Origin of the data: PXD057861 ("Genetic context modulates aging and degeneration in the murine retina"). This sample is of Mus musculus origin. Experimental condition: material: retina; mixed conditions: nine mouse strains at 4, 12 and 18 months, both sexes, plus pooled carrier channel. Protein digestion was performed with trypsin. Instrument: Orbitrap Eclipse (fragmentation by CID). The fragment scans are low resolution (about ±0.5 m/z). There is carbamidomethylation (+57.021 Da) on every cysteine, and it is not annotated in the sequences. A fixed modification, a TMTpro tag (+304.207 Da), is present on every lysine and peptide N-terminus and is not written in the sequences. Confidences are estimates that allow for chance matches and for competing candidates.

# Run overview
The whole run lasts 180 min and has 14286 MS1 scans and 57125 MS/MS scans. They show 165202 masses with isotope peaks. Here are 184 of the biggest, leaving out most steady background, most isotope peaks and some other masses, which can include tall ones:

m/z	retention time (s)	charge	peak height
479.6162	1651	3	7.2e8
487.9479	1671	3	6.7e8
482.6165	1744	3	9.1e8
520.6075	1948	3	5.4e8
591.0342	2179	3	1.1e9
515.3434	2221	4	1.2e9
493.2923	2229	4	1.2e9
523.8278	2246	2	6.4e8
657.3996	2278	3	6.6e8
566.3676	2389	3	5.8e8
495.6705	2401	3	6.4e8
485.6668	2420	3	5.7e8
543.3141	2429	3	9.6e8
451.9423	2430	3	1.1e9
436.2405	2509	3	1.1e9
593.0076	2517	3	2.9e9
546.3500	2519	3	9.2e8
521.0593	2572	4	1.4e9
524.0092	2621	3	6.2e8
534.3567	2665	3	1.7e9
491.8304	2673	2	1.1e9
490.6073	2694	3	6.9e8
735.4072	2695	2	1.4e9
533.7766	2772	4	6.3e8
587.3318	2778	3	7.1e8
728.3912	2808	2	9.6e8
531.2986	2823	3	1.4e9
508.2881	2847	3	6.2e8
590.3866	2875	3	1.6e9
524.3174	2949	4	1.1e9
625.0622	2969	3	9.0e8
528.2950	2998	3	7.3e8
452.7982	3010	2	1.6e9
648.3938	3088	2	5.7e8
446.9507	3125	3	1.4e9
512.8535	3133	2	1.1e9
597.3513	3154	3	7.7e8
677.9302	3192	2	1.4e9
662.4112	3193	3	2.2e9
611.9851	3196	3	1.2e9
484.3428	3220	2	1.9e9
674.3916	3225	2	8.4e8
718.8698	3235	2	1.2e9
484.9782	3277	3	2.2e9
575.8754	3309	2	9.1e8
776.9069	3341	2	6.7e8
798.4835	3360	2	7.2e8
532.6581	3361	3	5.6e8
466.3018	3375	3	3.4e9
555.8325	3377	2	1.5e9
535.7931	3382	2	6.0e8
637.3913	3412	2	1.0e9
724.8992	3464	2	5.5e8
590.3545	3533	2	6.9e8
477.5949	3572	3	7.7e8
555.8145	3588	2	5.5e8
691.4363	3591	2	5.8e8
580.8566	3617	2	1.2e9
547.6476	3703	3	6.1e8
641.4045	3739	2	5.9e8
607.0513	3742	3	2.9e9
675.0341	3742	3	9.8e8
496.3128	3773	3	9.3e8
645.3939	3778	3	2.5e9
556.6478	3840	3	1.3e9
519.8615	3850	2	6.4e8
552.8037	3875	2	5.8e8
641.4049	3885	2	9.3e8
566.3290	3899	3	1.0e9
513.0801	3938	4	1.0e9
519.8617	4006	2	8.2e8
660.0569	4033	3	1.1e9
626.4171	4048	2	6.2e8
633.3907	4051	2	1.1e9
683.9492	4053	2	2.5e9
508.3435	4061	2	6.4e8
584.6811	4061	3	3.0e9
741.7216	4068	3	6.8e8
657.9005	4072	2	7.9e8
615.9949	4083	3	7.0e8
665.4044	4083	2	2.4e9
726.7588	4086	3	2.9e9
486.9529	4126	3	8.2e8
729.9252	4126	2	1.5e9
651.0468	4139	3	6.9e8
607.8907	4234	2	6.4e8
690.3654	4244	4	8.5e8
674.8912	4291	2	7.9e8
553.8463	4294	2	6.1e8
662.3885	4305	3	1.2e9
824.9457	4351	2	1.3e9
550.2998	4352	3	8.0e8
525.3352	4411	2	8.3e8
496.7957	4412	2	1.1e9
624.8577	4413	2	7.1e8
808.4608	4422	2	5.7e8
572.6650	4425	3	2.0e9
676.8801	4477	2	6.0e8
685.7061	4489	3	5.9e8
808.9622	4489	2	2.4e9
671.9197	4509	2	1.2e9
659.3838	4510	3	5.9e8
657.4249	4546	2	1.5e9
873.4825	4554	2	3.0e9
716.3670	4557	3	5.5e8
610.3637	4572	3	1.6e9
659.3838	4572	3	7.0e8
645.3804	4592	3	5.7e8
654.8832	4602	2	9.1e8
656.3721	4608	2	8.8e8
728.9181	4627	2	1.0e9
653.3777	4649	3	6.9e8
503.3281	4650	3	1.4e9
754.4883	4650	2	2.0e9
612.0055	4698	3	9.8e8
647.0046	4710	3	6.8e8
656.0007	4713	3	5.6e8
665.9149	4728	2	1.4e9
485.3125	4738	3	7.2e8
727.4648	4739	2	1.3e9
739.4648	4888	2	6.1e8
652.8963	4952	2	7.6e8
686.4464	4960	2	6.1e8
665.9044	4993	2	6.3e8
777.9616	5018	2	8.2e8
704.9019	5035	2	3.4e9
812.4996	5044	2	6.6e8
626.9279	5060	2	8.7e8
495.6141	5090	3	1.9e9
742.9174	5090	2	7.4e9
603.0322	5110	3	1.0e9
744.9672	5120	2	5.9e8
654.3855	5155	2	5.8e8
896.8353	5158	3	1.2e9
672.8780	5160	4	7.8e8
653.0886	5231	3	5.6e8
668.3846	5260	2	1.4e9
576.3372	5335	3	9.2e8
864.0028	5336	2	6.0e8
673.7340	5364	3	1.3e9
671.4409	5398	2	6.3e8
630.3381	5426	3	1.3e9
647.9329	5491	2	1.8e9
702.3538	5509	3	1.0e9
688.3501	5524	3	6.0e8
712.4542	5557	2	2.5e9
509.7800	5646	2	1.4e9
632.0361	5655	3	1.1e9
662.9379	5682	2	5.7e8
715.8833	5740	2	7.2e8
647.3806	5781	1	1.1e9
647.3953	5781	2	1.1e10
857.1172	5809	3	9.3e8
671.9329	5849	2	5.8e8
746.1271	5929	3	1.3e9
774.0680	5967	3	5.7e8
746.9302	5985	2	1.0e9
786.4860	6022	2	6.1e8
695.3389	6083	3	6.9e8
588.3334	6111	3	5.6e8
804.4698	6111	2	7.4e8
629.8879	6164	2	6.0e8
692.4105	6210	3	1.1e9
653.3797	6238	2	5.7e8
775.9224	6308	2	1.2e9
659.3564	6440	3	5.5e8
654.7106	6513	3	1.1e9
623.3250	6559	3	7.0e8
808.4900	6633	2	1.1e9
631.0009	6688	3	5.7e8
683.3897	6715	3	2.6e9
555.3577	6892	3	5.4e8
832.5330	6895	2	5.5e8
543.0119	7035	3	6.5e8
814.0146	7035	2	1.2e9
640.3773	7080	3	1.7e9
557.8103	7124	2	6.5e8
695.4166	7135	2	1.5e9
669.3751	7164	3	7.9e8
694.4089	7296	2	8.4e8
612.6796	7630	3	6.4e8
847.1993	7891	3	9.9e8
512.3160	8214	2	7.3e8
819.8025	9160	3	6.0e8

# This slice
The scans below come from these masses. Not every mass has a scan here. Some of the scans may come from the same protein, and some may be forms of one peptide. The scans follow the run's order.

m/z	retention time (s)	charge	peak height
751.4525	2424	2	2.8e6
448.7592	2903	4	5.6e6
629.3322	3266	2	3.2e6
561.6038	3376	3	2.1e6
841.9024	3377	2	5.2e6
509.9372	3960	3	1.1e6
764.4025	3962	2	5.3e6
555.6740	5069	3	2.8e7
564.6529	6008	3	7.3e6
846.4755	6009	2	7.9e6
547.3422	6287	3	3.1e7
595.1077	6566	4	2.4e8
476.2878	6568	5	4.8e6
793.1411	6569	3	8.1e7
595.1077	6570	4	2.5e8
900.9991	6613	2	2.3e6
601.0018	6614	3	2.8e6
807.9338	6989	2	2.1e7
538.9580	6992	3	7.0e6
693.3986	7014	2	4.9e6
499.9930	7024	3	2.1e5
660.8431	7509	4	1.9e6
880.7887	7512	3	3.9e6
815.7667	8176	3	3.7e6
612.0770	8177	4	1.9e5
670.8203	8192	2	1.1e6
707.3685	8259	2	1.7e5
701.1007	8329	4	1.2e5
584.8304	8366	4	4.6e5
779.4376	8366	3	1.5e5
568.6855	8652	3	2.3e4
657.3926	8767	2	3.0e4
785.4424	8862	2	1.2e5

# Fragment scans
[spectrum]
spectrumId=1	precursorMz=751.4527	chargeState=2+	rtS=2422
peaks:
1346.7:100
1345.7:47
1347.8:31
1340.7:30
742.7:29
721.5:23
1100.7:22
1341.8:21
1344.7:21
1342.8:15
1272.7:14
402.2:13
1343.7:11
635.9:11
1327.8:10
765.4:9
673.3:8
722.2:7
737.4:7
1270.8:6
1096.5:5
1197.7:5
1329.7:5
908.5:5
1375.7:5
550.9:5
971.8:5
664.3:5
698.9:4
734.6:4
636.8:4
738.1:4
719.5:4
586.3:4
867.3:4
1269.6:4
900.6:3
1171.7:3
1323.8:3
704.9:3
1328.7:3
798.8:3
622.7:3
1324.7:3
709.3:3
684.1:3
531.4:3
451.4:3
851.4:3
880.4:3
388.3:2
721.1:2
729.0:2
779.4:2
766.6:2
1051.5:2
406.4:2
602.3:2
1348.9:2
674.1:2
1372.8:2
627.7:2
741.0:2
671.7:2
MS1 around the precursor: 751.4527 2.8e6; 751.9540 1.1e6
Ranking:
- KYAEAVGR, very strong, 99%
Fragment matches: 402.2 (y4) | 531.4 (y5) | 602.3 (y6) | 635.9 (b6²⁺) | 742.7 (parent-H2O²⁺) | 765.4 (y7) | 766.6 (y7 isotope) | 900.6 (b2) | 1100.7 (b4) | 1171.7 (b5) | 1270.8 (b6) | 1327.8 (b7) | 1328.7 (b7 isotope)

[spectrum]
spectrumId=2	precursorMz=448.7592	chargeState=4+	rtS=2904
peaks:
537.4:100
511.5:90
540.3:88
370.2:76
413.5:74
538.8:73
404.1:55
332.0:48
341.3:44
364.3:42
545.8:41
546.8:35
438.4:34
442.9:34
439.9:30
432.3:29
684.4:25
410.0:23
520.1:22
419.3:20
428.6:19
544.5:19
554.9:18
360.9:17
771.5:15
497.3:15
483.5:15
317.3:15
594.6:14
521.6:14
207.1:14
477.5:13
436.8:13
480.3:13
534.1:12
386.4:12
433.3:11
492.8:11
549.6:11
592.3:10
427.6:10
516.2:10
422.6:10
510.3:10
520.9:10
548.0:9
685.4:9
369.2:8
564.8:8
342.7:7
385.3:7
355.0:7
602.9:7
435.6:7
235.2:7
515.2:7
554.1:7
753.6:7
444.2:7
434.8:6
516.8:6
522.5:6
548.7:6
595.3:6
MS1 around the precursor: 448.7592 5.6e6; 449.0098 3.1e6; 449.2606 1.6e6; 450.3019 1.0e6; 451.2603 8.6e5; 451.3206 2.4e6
Ranking:
- KFHSFGYAAR, very strong, 99%
Fragment matches: 317.3 (y3) | 342.7 (y6²⁺) | 386.4 (y7²⁺) | 438.4 (b6³⁺) | 442.9 (b2²⁺) | 480.3 (y4) | 511.5 (b3²⁺) | 537.4 (y5) | 540.3 (b9³⁺) | 554.9 (b4²⁺) | 684.4 (y6) | 685.4 (y6 isotope) | 771.5 (y7)

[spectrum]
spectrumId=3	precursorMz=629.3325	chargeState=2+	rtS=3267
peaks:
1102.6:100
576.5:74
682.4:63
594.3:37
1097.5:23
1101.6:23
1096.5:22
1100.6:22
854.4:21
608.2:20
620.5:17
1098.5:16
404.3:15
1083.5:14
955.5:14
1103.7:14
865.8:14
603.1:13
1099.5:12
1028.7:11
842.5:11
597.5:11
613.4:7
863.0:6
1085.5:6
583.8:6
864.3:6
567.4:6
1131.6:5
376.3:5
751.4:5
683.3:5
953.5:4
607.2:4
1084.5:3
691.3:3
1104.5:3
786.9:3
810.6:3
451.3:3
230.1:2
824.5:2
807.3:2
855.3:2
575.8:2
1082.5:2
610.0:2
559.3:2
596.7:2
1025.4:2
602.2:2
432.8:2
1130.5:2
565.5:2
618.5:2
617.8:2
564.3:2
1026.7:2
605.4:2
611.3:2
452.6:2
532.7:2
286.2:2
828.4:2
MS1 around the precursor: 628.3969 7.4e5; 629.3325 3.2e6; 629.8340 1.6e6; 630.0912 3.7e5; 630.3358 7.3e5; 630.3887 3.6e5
Ranking:
- VYDCLQR, very strong, 99%
Fragment matches: 376.3 (a1) | 404.3 (b1) | 559.3 (y4-NH3) | 567.4 (b2) | 576.5 (y4) | 620.5 (parent-H2O²⁺) | 682.4 (b3) | 683.3 (b3 isotope) | 691.3 (y5) | 824.5 (b4-H2O) | 842.5 (b4) | 854.4 (y6) | 855.3 (y6 isotope) | 955.5 (b5) | 1083.5 (b6) | 1084.5 (b6 isotope)

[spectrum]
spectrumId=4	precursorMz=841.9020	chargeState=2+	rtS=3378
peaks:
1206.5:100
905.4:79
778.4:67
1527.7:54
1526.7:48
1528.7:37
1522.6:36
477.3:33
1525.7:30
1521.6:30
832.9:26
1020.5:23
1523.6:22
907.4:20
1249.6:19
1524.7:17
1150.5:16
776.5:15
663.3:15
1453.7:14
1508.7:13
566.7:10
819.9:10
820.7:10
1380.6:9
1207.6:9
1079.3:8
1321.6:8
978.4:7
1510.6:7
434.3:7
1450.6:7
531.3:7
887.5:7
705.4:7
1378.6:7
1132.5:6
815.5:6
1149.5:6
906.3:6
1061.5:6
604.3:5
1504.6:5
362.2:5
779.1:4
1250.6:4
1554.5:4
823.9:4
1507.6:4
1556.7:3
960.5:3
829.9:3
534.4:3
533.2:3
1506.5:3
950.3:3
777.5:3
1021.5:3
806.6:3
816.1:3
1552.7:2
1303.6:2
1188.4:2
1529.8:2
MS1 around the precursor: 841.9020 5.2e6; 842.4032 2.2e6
Ranking:
- GDGEDEATAVMGAR, very strong, 99%
Fragment matches: 362.2 (b1) | 434.3 (y4) | 477.3 (b2) | 533.2 (y5) | 534.4 (b3) | 604.3 (y6) | 663.3 (b4) | 705.4 (y7) | 776.5 (y8) | 777.5 (y8 isotope) | 778.4 (b5) | 832.9 (parent-H2O²⁺) | 887.5 (y9-H2O) | 905.4 (y9) | 906.3 (y9 isotope) | 907.4 (b6) | 960.5 (b7-H2O) | 978.4 (b7) | 1020.5 (y10) | 1021.5 (y10 isotope) | 1061.5 (b8-H2O) | 1079.3 (b8) | 1149.5 (y11) | 1150.5 (b9) | 1206.5 (y12) | 1207.6 (y12 isotope) | 1249.6 (b10) | 1250.6 (b10 isotope) | 1303.6 (y13-H2O) | 1321.6 (y13) | 1380.6 (b11) | 1508.7 (b13)

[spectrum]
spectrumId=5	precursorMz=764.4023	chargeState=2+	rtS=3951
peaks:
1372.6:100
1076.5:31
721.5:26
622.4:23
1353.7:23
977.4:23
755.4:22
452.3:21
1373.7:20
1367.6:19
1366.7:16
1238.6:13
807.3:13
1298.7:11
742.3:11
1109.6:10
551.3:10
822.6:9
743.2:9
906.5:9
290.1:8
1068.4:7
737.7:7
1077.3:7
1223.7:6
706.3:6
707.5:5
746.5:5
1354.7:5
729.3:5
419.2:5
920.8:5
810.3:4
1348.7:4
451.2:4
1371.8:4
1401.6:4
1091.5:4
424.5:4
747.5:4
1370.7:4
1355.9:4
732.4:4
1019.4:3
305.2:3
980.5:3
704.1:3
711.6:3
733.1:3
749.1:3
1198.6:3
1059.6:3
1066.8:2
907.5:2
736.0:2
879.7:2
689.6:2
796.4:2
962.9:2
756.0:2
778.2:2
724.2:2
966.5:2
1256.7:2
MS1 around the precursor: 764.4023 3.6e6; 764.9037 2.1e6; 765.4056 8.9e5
Ranking:
- FVAVTGTEEDR, very strong, 99%
Fragment matches: 290.1 (y2) | 419.2 (y3) | 452.3 (b1) | 551.3 (b2) | 622.4 (b3) | 706.3 (y6) | 721.5 (b4) | 755.4 (parent-H2O²⁺) | 807.3 (y7) | 822.6 (b5) | 906.5 (y8) | 907.5 (y8 isotope) | 977.4 (y9) | 980.5 (b7) | 1059.6 (y10-NH3) | 1076.5 (y10) | 1091.5 (b8-H2O) | 1109.6 (b8) | 1238.6 (b9) | 1353.7 (b10) | 1354.7 (b10 isotope)

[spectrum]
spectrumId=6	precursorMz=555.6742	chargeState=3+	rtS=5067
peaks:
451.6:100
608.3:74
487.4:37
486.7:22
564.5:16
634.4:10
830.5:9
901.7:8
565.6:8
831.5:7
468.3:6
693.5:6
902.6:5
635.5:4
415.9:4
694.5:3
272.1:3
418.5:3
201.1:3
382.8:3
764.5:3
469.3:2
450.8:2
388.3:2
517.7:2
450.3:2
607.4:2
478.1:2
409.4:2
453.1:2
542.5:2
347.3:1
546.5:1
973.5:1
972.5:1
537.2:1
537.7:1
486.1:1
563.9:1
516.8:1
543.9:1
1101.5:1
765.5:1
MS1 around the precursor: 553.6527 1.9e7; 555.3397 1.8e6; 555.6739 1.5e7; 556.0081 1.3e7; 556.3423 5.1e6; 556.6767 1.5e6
Ranking:
- SLEPVAAELK, very strong, 99%
Fragment matches: 382.8 (y4²⁺) | 415.9 (b5²⁺) | 418.5 (y5²⁺) | 451.6 (b6²⁺ or y1) | 486.7 (b7²⁺) | 564.5 (y2) | 565.6 (y2 isotope) | 608.3 (b9²⁺) | 634.4 (b3) | 635.5 (b3 isotope) | 693.5 (y3) | 764.5 (y4) | 765.5 (y4 isotope) | 830.5 (b5) | 901.7 (b6) | 902.6 (b6 isotope)

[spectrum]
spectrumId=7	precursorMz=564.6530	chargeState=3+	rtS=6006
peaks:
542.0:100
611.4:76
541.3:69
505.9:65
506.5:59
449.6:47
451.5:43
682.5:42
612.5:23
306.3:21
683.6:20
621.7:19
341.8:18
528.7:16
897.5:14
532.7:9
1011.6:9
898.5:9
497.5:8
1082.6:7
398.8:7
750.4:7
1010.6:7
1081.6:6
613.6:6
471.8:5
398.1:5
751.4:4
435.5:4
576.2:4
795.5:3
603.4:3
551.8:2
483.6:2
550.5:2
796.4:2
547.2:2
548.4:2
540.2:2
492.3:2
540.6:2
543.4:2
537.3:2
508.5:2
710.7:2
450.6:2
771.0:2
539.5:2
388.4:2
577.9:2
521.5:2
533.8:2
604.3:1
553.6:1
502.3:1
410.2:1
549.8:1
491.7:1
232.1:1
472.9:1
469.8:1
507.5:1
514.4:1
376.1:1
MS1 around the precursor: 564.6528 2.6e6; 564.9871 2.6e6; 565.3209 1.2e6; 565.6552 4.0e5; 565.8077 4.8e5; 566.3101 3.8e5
Ranking:
- SFPNFLACK, very strong, 99%
Fragment matches: 306.3 (y2²⁺) | 341.8 (y3²⁺) | 449.6 (b5²⁺) | 451.5 (y1) | 471.8 (y5²⁺) | 505.9 (b6²⁺) | 528.7 (y6²⁺) | 532.7 (b7-H2O²⁺ or b7-NH3²⁺) | 541.3 (b7²⁺) | 611.4 (y2) | 612.5 (y2 isotope) | 621.7 (b8²⁺) | 682.5 (y3) | 683.6 (y3 isotope) | 750.4 (b4) | 795.5 (y4) | 897.5 (b5) | 898.5 (b5 isotope) | 1010.6 (b6) | 1081.6 (b7)

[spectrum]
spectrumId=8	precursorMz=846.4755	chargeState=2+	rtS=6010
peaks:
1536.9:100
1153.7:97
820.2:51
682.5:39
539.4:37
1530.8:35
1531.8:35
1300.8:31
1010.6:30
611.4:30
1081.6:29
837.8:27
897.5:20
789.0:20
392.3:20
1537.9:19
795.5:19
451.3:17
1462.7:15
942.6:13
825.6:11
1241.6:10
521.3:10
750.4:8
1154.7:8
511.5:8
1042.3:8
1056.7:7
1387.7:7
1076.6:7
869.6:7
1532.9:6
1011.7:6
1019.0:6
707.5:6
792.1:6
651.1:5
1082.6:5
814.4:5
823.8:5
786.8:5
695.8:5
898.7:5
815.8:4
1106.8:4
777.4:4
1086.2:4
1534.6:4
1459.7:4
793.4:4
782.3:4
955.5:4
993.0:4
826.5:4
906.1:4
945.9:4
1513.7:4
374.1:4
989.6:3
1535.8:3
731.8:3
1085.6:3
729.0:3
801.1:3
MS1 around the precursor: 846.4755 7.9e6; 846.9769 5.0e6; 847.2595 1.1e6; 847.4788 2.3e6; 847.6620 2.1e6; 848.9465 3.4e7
Same neutral mass as scan 7, in a different charge state and at about the same time. Shared peaks include scan 7's b4, b5, b6, b7, y1, y2, y3 and y4.
Ranking:
- SFPNFLACK, very strong, 99%
Fragment matches: 392.3 (b1) | 451.3 (y1) | 511.5 (a2) | 521.3 (b2-H2O) | 539.4 (b2) | 611.4 (y2) | 651.1 (y8²⁺) | 682.5 (y3) | 750.4 (b4) | 795.5 (y4) | 837.8 (parent-H2O²⁺) | 869.6 (a5) | 897.5 (b5) | 898.7 (b5 isotope) | 942.6 (y5) | 1010.6 (b6) | 1011.7 (b6 isotope) | 1056.7 (y6) | 1081.6 (b7) | 1082.6 (b7 isotope) | 1153.7 (y7) | 1154.7 (y7 isotope) | 1241.6 (b8) | 1300.8 (y8)

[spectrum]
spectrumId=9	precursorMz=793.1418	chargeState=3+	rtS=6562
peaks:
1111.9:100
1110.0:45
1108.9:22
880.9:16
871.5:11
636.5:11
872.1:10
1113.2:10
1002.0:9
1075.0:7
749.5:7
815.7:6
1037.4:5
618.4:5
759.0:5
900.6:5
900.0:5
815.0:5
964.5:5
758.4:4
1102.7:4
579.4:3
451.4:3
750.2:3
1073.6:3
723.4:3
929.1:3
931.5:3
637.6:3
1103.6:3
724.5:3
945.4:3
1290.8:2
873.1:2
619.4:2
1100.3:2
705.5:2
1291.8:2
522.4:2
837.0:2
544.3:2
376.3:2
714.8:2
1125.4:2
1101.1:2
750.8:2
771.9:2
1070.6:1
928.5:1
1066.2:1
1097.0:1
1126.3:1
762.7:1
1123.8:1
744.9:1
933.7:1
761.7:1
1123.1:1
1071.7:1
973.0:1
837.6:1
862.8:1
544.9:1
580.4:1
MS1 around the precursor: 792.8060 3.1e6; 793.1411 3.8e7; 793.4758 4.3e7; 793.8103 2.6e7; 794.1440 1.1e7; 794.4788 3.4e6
Ranking:
- ALESPERPFLAILGGAK, very strong, 99%
Fragment matches: 451.4 (y1) | 579.4 (y3) | 580.4 (y3 isotope) | 636.5 (y4) | 637.6 (y4 isotope) | 705.5 (b4) | 749.5 (y5) | 758.4 (b11²⁺) | 815.0 (b12²⁺) | 871.5 (b13²⁺ or y14-H2O²⁺) | 880.9 (y14²⁺) | 900.0 (b14²⁺) | 931.5 (b6) | 1002.0 (y16²⁺) | 1290.8 (y10) | 1291.8 (y10 isotope)

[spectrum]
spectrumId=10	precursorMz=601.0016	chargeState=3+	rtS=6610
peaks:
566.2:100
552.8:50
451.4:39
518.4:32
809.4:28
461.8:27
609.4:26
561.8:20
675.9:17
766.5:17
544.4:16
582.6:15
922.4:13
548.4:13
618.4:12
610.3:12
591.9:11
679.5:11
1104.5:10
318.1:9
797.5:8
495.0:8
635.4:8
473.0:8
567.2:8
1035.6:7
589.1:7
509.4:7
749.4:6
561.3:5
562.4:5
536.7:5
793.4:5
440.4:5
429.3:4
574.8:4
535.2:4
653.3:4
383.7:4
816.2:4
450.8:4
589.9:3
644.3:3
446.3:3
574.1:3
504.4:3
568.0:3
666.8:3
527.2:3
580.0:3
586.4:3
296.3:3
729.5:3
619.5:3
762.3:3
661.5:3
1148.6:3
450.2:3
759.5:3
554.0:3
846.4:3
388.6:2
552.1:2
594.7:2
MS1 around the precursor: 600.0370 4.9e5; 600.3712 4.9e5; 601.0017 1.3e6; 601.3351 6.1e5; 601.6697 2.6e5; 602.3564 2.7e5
Ranking:
- DMEELLSLDK, very strong, 99%
Fragment matches: 440.4 (y5²⁺) | 451.4 (y1) | 461.8 (b5²⁺) | 518.4 (b6²⁺) | 548.4 (y2-H2O) | 561.3 (y7²⁺) | 566.2 (y2) | 567.2 (y2 isotope) | 609.4 (b8-H2O²⁺) | 618.4 (b8²⁺) | 661.5 (y3-H2O) | 675.9 (b9²⁺) | 679.5 (y3) | 749.4 (y4-NH3) | 766.5 (y4) | 809.4 (b4) | 922.4 (b5) | 1035.6 (b6)

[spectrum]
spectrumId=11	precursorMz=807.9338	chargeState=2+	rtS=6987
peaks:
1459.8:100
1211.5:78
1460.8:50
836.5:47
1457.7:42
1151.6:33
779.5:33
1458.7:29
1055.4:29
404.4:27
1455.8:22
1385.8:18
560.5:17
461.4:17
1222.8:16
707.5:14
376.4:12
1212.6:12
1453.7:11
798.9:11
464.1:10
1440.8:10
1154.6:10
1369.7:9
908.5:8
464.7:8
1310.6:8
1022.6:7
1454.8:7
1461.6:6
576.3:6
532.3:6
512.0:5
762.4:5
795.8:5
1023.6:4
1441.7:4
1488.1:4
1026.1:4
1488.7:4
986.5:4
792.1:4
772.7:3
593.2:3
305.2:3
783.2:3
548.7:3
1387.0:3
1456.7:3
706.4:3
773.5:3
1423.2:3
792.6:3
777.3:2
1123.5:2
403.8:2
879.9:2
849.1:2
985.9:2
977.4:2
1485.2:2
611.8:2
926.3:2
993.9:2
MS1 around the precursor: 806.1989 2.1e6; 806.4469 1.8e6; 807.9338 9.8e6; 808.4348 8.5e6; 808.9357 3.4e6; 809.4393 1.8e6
Ranking:
- VGVFEWEAFAR, very strong, 99%
Fragment matches: 376.4 (a1) | 404.4 (b1) | 461.4 (b2) | 560.5 (b3) | 576.3 (y5-NH3) | 707.5 (b4) | 762.4 (y6-NH3) | 779.5 (y6) | 798.9 (parent-H2O²⁺) | 836.5 (b5) | 908.5 (y7) | 1022.6 (b6) | 1023.6 (b6 isotope) | 1055.4 (y8) | 1151.6 (b7) | 1154.6 (y9) | 1211.5 (y10) | 1212.6 (y10 isotope) | 1222.8 (b8) | 1369.7 (b9) | 1440.8 (b10) | 1441.7 (b10 isotope)

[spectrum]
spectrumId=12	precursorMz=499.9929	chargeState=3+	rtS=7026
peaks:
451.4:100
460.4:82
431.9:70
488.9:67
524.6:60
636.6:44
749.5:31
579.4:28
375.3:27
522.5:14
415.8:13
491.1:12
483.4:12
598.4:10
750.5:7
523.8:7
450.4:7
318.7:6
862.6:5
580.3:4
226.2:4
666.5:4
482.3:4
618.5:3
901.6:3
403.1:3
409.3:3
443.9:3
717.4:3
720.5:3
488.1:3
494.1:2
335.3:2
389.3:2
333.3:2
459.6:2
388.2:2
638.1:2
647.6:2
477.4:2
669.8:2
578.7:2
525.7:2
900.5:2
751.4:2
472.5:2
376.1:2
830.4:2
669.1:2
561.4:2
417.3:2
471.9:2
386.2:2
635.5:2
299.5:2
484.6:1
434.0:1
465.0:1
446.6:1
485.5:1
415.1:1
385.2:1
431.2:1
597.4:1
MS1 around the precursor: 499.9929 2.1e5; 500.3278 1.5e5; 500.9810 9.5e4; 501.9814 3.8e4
Compared with scan 9, the neutral mass is about 879.45 Da lighter. Shared peaks include scan 9's y1 and y3. Moved by the same mass, divided by the ion's charge: that scan's b14²⁺ to 460.4 (b6²⁺ here).
Ranking:
- FLAILGGAK, very strong, 99%
Fragment matches: 226.2 (y1²⁺) | 375.3 (y5²⁺ or b4²⁺) | 431.9 (y6²⁺ or b5²⁺) | 451.4 (y1) | 460.4 (b6²⁺) | 488.9 (b7²⁺) | 522.5 (y2) | 524.6 (b8²⁺) | 579.4 (y3) | 580.3 (y3 isotope) | 618.5 (b3-H2O) | 636.6 (y4 or b3) | 749.5 (y5 or b4) | 901.6 (b6-H2O)

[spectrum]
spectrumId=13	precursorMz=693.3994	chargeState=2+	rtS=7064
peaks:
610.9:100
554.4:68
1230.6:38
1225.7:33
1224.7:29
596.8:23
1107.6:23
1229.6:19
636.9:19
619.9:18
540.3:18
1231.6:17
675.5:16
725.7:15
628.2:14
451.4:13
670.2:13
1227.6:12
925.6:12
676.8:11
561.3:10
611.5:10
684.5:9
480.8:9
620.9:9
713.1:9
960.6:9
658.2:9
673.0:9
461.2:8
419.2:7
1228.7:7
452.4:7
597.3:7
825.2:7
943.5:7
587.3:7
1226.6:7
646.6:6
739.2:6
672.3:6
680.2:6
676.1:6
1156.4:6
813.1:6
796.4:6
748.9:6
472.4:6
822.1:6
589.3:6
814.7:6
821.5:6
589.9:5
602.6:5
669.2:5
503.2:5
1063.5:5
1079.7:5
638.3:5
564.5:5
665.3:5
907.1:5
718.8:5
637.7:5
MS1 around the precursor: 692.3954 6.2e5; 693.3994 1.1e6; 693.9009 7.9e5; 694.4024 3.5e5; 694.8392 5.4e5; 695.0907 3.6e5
Ranking: unidentified

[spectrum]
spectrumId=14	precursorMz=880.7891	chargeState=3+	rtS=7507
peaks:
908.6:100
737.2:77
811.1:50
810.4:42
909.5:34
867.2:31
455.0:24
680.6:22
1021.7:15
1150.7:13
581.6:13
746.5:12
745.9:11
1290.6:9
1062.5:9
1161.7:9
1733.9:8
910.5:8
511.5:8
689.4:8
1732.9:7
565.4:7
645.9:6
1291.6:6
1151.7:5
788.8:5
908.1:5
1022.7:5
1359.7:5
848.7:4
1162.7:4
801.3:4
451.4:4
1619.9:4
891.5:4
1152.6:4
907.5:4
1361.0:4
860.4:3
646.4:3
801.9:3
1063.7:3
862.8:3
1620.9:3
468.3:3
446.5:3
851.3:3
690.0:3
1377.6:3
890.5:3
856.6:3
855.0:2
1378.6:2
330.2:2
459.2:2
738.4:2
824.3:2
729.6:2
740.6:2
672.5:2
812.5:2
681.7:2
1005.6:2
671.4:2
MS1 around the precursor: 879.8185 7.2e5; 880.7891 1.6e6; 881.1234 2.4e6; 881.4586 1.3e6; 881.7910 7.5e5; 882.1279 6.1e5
Ranking:
- YFGGFGEVESIELPMDNK, very strong, 99%
Fragment matches: 451.4 (y1) | 455.0 (y5²⁺) | 468.3 (b1) | 511.5 (y6²⁺) | 565.4 (y2) | 581.6 (b8²⁺) | 645.9 (b9²⁺) | 672.5 (b3) | 680.6 (y3 or b10-H2O²⁺) | 689.4 (b10²⁺) | 729.6 (b4) | 737.2 (b11-H2O²⁺) | 740.6 (y10²⁺) | 745.9 (b11²⁺) | 810.4 (b12²⁺) | 867.2 (b13²⁺) | 890.5 (y5-H2O) | 891.5 (y5-NH3) | 908.6 (y5) | 909.5 (y5 isotope) | 1021.7 (y6) | 1022.7 (y6 isotope) | 1062.5 (b7) | 1063.7 (b7 isotope) | 1150.7 (y7) | 1151.7 (y7 isotope) | 1161.7 (b8) | 1162.7 (b8 isotope) | 1290.6 (b9) | 1291.6 (b9 isotope) | 1359.7 (b10-H2O) | 1377.6 (b10) | 1378.6 (b10 isotope) | 1619.9 (b12) | 1620.9 (b12 isotope) | 1732.9 (b13) | 1733.9 (b13 isotope)

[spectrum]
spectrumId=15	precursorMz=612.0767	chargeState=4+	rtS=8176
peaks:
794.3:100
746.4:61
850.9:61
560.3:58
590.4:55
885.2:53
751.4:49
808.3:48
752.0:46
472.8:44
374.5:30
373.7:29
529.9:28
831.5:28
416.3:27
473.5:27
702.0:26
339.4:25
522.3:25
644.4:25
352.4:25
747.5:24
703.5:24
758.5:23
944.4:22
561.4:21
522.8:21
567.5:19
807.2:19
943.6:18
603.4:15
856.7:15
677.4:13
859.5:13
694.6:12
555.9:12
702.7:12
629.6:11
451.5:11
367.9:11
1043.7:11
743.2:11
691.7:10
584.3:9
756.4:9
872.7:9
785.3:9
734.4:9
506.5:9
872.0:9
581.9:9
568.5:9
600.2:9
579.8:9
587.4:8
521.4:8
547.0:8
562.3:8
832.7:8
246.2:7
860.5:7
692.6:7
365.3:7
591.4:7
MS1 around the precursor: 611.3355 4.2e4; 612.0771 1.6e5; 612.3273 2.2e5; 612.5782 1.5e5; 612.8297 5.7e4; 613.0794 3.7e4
Ranking:
- GDILQIVDQNDALWWQAR, very strong, 99%
Fragment matches: 246.2 (y2) | 373.7 (y5²⁺) | 374.5 (y3) | 560.3 (y4) | 561.4 (y4 isotope) | 590.4 (b3) | 591.4 (b3 isotope) | 702.0 (y11²⁺) | 703.5 (b4) | 746.4 (y5) | 747.5 (y5 isotope) | 751.4 (y12²⁺) | 758.5 (b11²⁺) | 794.3 (b12²⁺) | 808.3 (y13²⁺) | 831.5 (b5) | 850.9 (b13²⁺) | 859.5 (y6) | 860.5 (y6 isotope) | 872.0 (y14²⁺) | 943.6 (b14²⁺) | 1043.7 (b7)

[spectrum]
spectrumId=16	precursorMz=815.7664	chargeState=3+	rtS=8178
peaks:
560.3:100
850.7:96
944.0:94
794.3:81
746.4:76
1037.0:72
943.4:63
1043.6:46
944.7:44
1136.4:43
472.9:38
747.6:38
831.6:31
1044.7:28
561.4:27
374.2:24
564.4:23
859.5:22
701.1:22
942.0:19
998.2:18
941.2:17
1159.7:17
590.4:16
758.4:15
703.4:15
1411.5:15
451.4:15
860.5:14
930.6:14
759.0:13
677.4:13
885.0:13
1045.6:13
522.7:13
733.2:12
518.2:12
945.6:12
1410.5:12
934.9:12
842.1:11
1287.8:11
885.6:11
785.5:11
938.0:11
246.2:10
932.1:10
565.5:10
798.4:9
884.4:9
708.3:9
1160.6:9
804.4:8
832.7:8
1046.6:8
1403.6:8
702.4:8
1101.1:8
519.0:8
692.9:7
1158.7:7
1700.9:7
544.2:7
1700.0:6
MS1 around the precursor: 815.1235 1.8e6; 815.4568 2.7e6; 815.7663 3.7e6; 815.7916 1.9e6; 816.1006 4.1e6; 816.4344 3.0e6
The same neutral mass as scan 15, in a different charge state and at about the same time. Recurring here: that scan's b12²⁺, b13²⁺, b14²⁺, y2, y3, y4, y5 and y6.
Ranking:
- GDILQIVDQNDALWWQAR, very strong, 99%
Fragment matches: 246.2 (y2) | 374.2 (y3) | 472.9 (b6²⁺) | 560.3 (y4) | 561.4 (y4 isotope) | 590.4 (b3) | 692.9 (y11-H2O²⁺) | 701.1 (b10²⁺) | 703.4 (b4) | 746.4 (y5) | 747.6 (y5 isotope) | 758.4 (b11²⁺) | 794.3 (b12²⁺) | 831.6 (b5) | 832.7 (b5 isotope) | 850.7 (b13²⁺) | 859.5 (y6) | 860.5 (y6 isotope) | 930.6 (y7) | 943.4 (b14²⁺) | 944.7 (b6) | 945.6 (b6 isotope) | 1037.0 (b15²⁺) | 1043.6 (b7) | 1044.7 (b7 isotope) | 1101.1 (b16²⁺) | 1136.4 (b17²⁺) | 1158.7 (b8) | 1159.7 (y9) | 1160.6 (y9 isotope) | 1700.0 (b13) | 1700.9 (b13 isotope)

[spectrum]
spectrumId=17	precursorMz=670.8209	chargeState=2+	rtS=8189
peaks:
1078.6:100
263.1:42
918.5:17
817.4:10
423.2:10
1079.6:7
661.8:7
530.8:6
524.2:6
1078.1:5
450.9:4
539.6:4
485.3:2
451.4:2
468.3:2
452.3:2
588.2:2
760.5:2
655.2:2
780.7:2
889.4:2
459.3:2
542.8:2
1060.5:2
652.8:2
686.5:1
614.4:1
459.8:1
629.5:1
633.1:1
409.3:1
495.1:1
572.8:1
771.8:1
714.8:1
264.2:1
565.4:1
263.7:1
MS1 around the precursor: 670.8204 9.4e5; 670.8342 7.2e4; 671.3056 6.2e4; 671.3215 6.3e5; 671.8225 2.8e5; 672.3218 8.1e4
Ranking:
- FSFMTCPF, very strong, 99%
Fragment matches: 263.1 (y2) | 423.2 (y3) | 524.2 (y4) | 661.8 (parent-H2O²⁺) | 817.4 (b4) | 918.5 (b5) | 1078.6 (b6) | 1079.6 (b6 isotope)

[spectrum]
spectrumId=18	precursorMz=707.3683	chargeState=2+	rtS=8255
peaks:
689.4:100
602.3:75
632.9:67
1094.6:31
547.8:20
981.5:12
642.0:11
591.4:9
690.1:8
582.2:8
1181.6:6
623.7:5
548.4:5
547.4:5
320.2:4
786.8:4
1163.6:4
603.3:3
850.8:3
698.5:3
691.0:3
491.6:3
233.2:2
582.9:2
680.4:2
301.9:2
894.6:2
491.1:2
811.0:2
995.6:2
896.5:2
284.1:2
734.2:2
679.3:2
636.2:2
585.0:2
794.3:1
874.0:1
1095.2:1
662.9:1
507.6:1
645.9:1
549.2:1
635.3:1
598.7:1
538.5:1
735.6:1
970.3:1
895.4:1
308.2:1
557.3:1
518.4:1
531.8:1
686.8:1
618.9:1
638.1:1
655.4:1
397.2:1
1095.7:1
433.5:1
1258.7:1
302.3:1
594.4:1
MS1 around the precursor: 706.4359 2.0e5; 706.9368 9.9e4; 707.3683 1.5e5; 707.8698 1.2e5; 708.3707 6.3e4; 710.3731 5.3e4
Ranking:
- MALDDMISTL, very strong, 99%
Fragment matches: 233.2 (y2) | 320.2 (y3) | 602.3 (b3-H2O) | 698.5 (parent-H2O²⁺) | 981.5 (b6) | 1094.6 (b7) | 1163.6 (b8-H2O) | 1181.6 (b8)

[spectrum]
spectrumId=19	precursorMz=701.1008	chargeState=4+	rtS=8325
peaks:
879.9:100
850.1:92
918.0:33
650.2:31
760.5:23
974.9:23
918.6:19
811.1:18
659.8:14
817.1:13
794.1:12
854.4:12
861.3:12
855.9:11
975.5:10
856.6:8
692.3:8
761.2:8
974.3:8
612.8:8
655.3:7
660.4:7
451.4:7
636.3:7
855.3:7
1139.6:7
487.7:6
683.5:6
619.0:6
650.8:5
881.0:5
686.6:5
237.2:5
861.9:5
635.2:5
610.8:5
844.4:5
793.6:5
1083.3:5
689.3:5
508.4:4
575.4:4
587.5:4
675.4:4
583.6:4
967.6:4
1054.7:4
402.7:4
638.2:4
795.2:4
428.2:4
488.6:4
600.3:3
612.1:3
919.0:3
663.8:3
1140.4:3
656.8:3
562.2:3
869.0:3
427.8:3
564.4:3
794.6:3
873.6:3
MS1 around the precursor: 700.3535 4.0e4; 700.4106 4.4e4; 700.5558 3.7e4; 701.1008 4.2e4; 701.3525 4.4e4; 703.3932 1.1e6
Ranking:
- ADQELLMYSHDNIICGITSVAF, strong, 90%
Fragment matches: 854.4 (y8) | 855.3 (y8 isotope) | 861.3 (b5 or b12²⁺) | 918.0 (b13²⁺) | 974.9 (b14²⁺) | 1054.7 (b15²⁺) | 1139.6 (b17²⁺)

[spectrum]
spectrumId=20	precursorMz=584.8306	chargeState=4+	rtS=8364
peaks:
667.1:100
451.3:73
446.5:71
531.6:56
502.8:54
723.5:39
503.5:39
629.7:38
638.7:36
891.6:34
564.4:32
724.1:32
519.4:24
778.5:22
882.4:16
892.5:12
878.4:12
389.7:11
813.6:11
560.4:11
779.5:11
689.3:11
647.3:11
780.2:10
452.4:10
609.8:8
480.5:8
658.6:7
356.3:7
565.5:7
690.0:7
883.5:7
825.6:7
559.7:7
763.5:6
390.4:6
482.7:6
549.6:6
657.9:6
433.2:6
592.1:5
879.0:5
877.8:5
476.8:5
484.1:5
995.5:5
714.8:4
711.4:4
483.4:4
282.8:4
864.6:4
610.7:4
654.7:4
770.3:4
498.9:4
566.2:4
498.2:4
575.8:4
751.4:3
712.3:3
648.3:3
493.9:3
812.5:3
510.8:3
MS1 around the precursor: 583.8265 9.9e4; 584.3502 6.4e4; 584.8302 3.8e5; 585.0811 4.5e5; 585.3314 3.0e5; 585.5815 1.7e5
Ranking:
- VNEMIIGGGMAFTFLK, very strong, 99%
Fragment matches: 389.7 (b4²⁺) | 451.3 (y1) | 452.4 (y1 isotope) | 502.8 (b6²⁺) | 564.4 (y2) | 565.5 (y2 isotope) | 609.8 (y8²⁺) | 638.7 (y9²⁺) | 647.3 (b3) | 648.3 (b3 isotope) | 667.1 (y10²⁺) | 689.3 (b11²⁺) | 711.4 (y3) | 723.5 (y11²⁺) | 778.5 (b4) | 779.5 (b4 isotope) | 780.2 (y12²⁺) | 812.5 (y4) | 813.6 (b13²⁺) | 878.4 (b14-H2O²⁺ or b14-NH3²⁺) | 891.6 (b5) | 892.5 (b5 isotope)

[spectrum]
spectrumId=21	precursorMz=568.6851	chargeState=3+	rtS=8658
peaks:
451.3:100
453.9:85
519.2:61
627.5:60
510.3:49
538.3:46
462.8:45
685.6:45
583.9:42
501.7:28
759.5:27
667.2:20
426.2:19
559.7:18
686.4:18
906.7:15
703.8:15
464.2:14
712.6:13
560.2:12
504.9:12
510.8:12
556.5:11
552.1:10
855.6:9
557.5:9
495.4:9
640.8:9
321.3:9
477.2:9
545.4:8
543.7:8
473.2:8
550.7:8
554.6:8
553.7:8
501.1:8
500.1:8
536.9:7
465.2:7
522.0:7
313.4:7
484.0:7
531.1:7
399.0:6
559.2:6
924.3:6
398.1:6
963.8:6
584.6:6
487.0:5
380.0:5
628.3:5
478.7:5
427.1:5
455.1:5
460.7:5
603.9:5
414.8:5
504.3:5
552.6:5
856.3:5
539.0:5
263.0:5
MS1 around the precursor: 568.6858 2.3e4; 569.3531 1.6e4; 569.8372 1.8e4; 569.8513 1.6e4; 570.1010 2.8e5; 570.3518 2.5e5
Ranking:
- IPMLFLFSK, very strong, 99%
Fragment matches: 451.3 (y1) | 453.9 (b5²⁺) | 473.2 (y5²⁺) | 510.3 (b6²⁺) | 538.3 (y2) | 583.9 (b7²⁺) | 627.5 (b8²⁺) | 685.6 (y3) | 686.4 (y3 isotope) | 759.5 (b4) | 906.7 (b5)

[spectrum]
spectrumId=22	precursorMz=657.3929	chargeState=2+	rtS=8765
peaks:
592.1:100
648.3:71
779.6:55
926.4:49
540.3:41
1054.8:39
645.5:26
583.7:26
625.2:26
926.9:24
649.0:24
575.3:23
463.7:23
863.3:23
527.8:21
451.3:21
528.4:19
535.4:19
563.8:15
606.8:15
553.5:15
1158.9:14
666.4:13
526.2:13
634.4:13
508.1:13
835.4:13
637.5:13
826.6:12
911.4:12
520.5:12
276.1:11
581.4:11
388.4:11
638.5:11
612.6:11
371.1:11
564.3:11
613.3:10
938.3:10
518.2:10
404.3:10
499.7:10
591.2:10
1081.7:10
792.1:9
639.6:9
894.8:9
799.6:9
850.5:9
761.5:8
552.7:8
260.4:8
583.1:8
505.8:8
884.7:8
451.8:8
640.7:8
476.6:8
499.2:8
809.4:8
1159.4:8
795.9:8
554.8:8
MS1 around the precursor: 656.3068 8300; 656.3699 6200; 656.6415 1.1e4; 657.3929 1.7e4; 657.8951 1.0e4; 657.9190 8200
Ranking:
- TFLLFQQL, very strong, 99%
Fragment matches: 260.4 (y2) | 388.4 (y3) | 535.4 (y4 or b2-H2O) | 553.5 (b2) | 666.4 (b3) | 761.5 (y6) | 779.6 (b4) | 926.4 (b5) | 1054.8 (b6)

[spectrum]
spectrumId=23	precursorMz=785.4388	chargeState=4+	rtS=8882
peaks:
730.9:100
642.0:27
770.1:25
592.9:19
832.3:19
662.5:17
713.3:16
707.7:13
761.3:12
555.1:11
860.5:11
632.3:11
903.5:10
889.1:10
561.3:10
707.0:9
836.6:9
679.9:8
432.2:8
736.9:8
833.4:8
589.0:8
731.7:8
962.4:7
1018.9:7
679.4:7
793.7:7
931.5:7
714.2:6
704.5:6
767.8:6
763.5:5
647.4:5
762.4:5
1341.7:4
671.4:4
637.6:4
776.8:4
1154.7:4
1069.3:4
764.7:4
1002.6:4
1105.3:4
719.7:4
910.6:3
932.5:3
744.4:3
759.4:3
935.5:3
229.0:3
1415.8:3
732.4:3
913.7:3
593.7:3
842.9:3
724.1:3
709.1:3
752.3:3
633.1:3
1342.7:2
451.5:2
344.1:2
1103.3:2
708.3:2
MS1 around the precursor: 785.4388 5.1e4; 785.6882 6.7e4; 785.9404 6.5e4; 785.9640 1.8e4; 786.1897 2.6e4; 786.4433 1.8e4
Ranking:
- NLDKDVLQQLFLTAVAEAEEQR, very strong, 99%
Fragment matches: 432.2 (y3) | 561.3 (y4) | 632.3 (y5) | 633.1 (y5 isotope) | 647.4 (b3) | 744.4 (y6-NH3) | 761.3 (y6) | 762.4 (y6 isotope) | 832.3 (y7) | 833.4 (y7 isotope) | 931.5 (y8) | 932.5 (y8 isotope) | 1069.3 (b13²⁺)

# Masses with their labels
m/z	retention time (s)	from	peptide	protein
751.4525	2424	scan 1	KYAEAVGR	Pgk1
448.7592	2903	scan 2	KFHSFGYAAR	Hspa12a
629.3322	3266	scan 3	VYDCLQR	Mpp4
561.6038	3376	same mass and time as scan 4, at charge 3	GDGEDEATAVMGAR	Rtn1
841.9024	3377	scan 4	GDGEDEATAVMGAR	Rtn1
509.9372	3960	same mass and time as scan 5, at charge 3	FVAVTGTEEDR	Nsfl1c
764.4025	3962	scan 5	FVAVTGTEEDR	Nsfl1c
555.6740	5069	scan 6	SLEPVAAELK	Pgk1
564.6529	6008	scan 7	SFPNFLACK	Ndufb7
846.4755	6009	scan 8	SFPNFLACK	Ndufb7
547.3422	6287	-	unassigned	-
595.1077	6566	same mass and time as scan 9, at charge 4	ALESPERPFLAILGGAK	Pgk1
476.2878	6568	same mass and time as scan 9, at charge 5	ALESPERPFLAILGGAK	Pgk1
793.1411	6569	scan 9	ALESPERPFLAILGGAK	Pgk1
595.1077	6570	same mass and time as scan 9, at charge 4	ALESPERPFLAILGGAK	Pgk1
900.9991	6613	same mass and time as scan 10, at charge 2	DMEELLSLDK	Akr1e2
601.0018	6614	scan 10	DMEELLSLDK	Akr1e2
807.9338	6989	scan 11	VGVFEWEAFAR	Pgk1
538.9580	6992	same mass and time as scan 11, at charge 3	VGVFEWEAFAR	Pgk1
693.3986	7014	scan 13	unassigned	-
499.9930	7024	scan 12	FLAILGGAK	Pgk1 (or a close relative)
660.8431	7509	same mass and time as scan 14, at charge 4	YFGGFGEVESIELPMDNK	Hnrnpd
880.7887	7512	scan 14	YFGGFGEVESIELPMDNK	Hnrnpd
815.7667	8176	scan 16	GDILQIVDQNDALWWQAR	Mpp4
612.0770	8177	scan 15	GDILQIVDQNDALWWQAR	Mpp4
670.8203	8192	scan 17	FSFMTCPF	Ube3a
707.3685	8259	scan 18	MALDDMISTL	Cct3
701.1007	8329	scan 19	ADQELLMYSHDNIICGITSVAF	Gnb2
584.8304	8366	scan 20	VNEMIIGGGMAFTFLK	Pgk1
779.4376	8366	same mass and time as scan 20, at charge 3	VNEMIIGGGMAFTFLK	Pgk1
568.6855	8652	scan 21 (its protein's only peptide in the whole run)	IPMLFLFSK	Edem3 (rests on one peptide)
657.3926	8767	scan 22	TFLLFQQL	Stat1
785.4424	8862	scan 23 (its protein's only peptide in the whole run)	NLDKDVLQQLFLTAVAEAEEQR	Zng1 (rests on one peptide)

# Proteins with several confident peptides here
- Scans 1, 6, 9, 11, 12 and 20: 6 peptides of Phosphoglycerate kinase 1 (Pgk1, P09411). These scans cover residues 77-86, 200-216, 231-246, 323-330 and 340-350 of its 417 residues. 1 of the peptides could also come from a close relative.
- Scans 3, 15 and 16: 2 peptides of MAGUK p55 subfamily member 4 (Mpp4, Q6P7F1). These scans cover residues 67-73 and 272-289 of its 635 residues.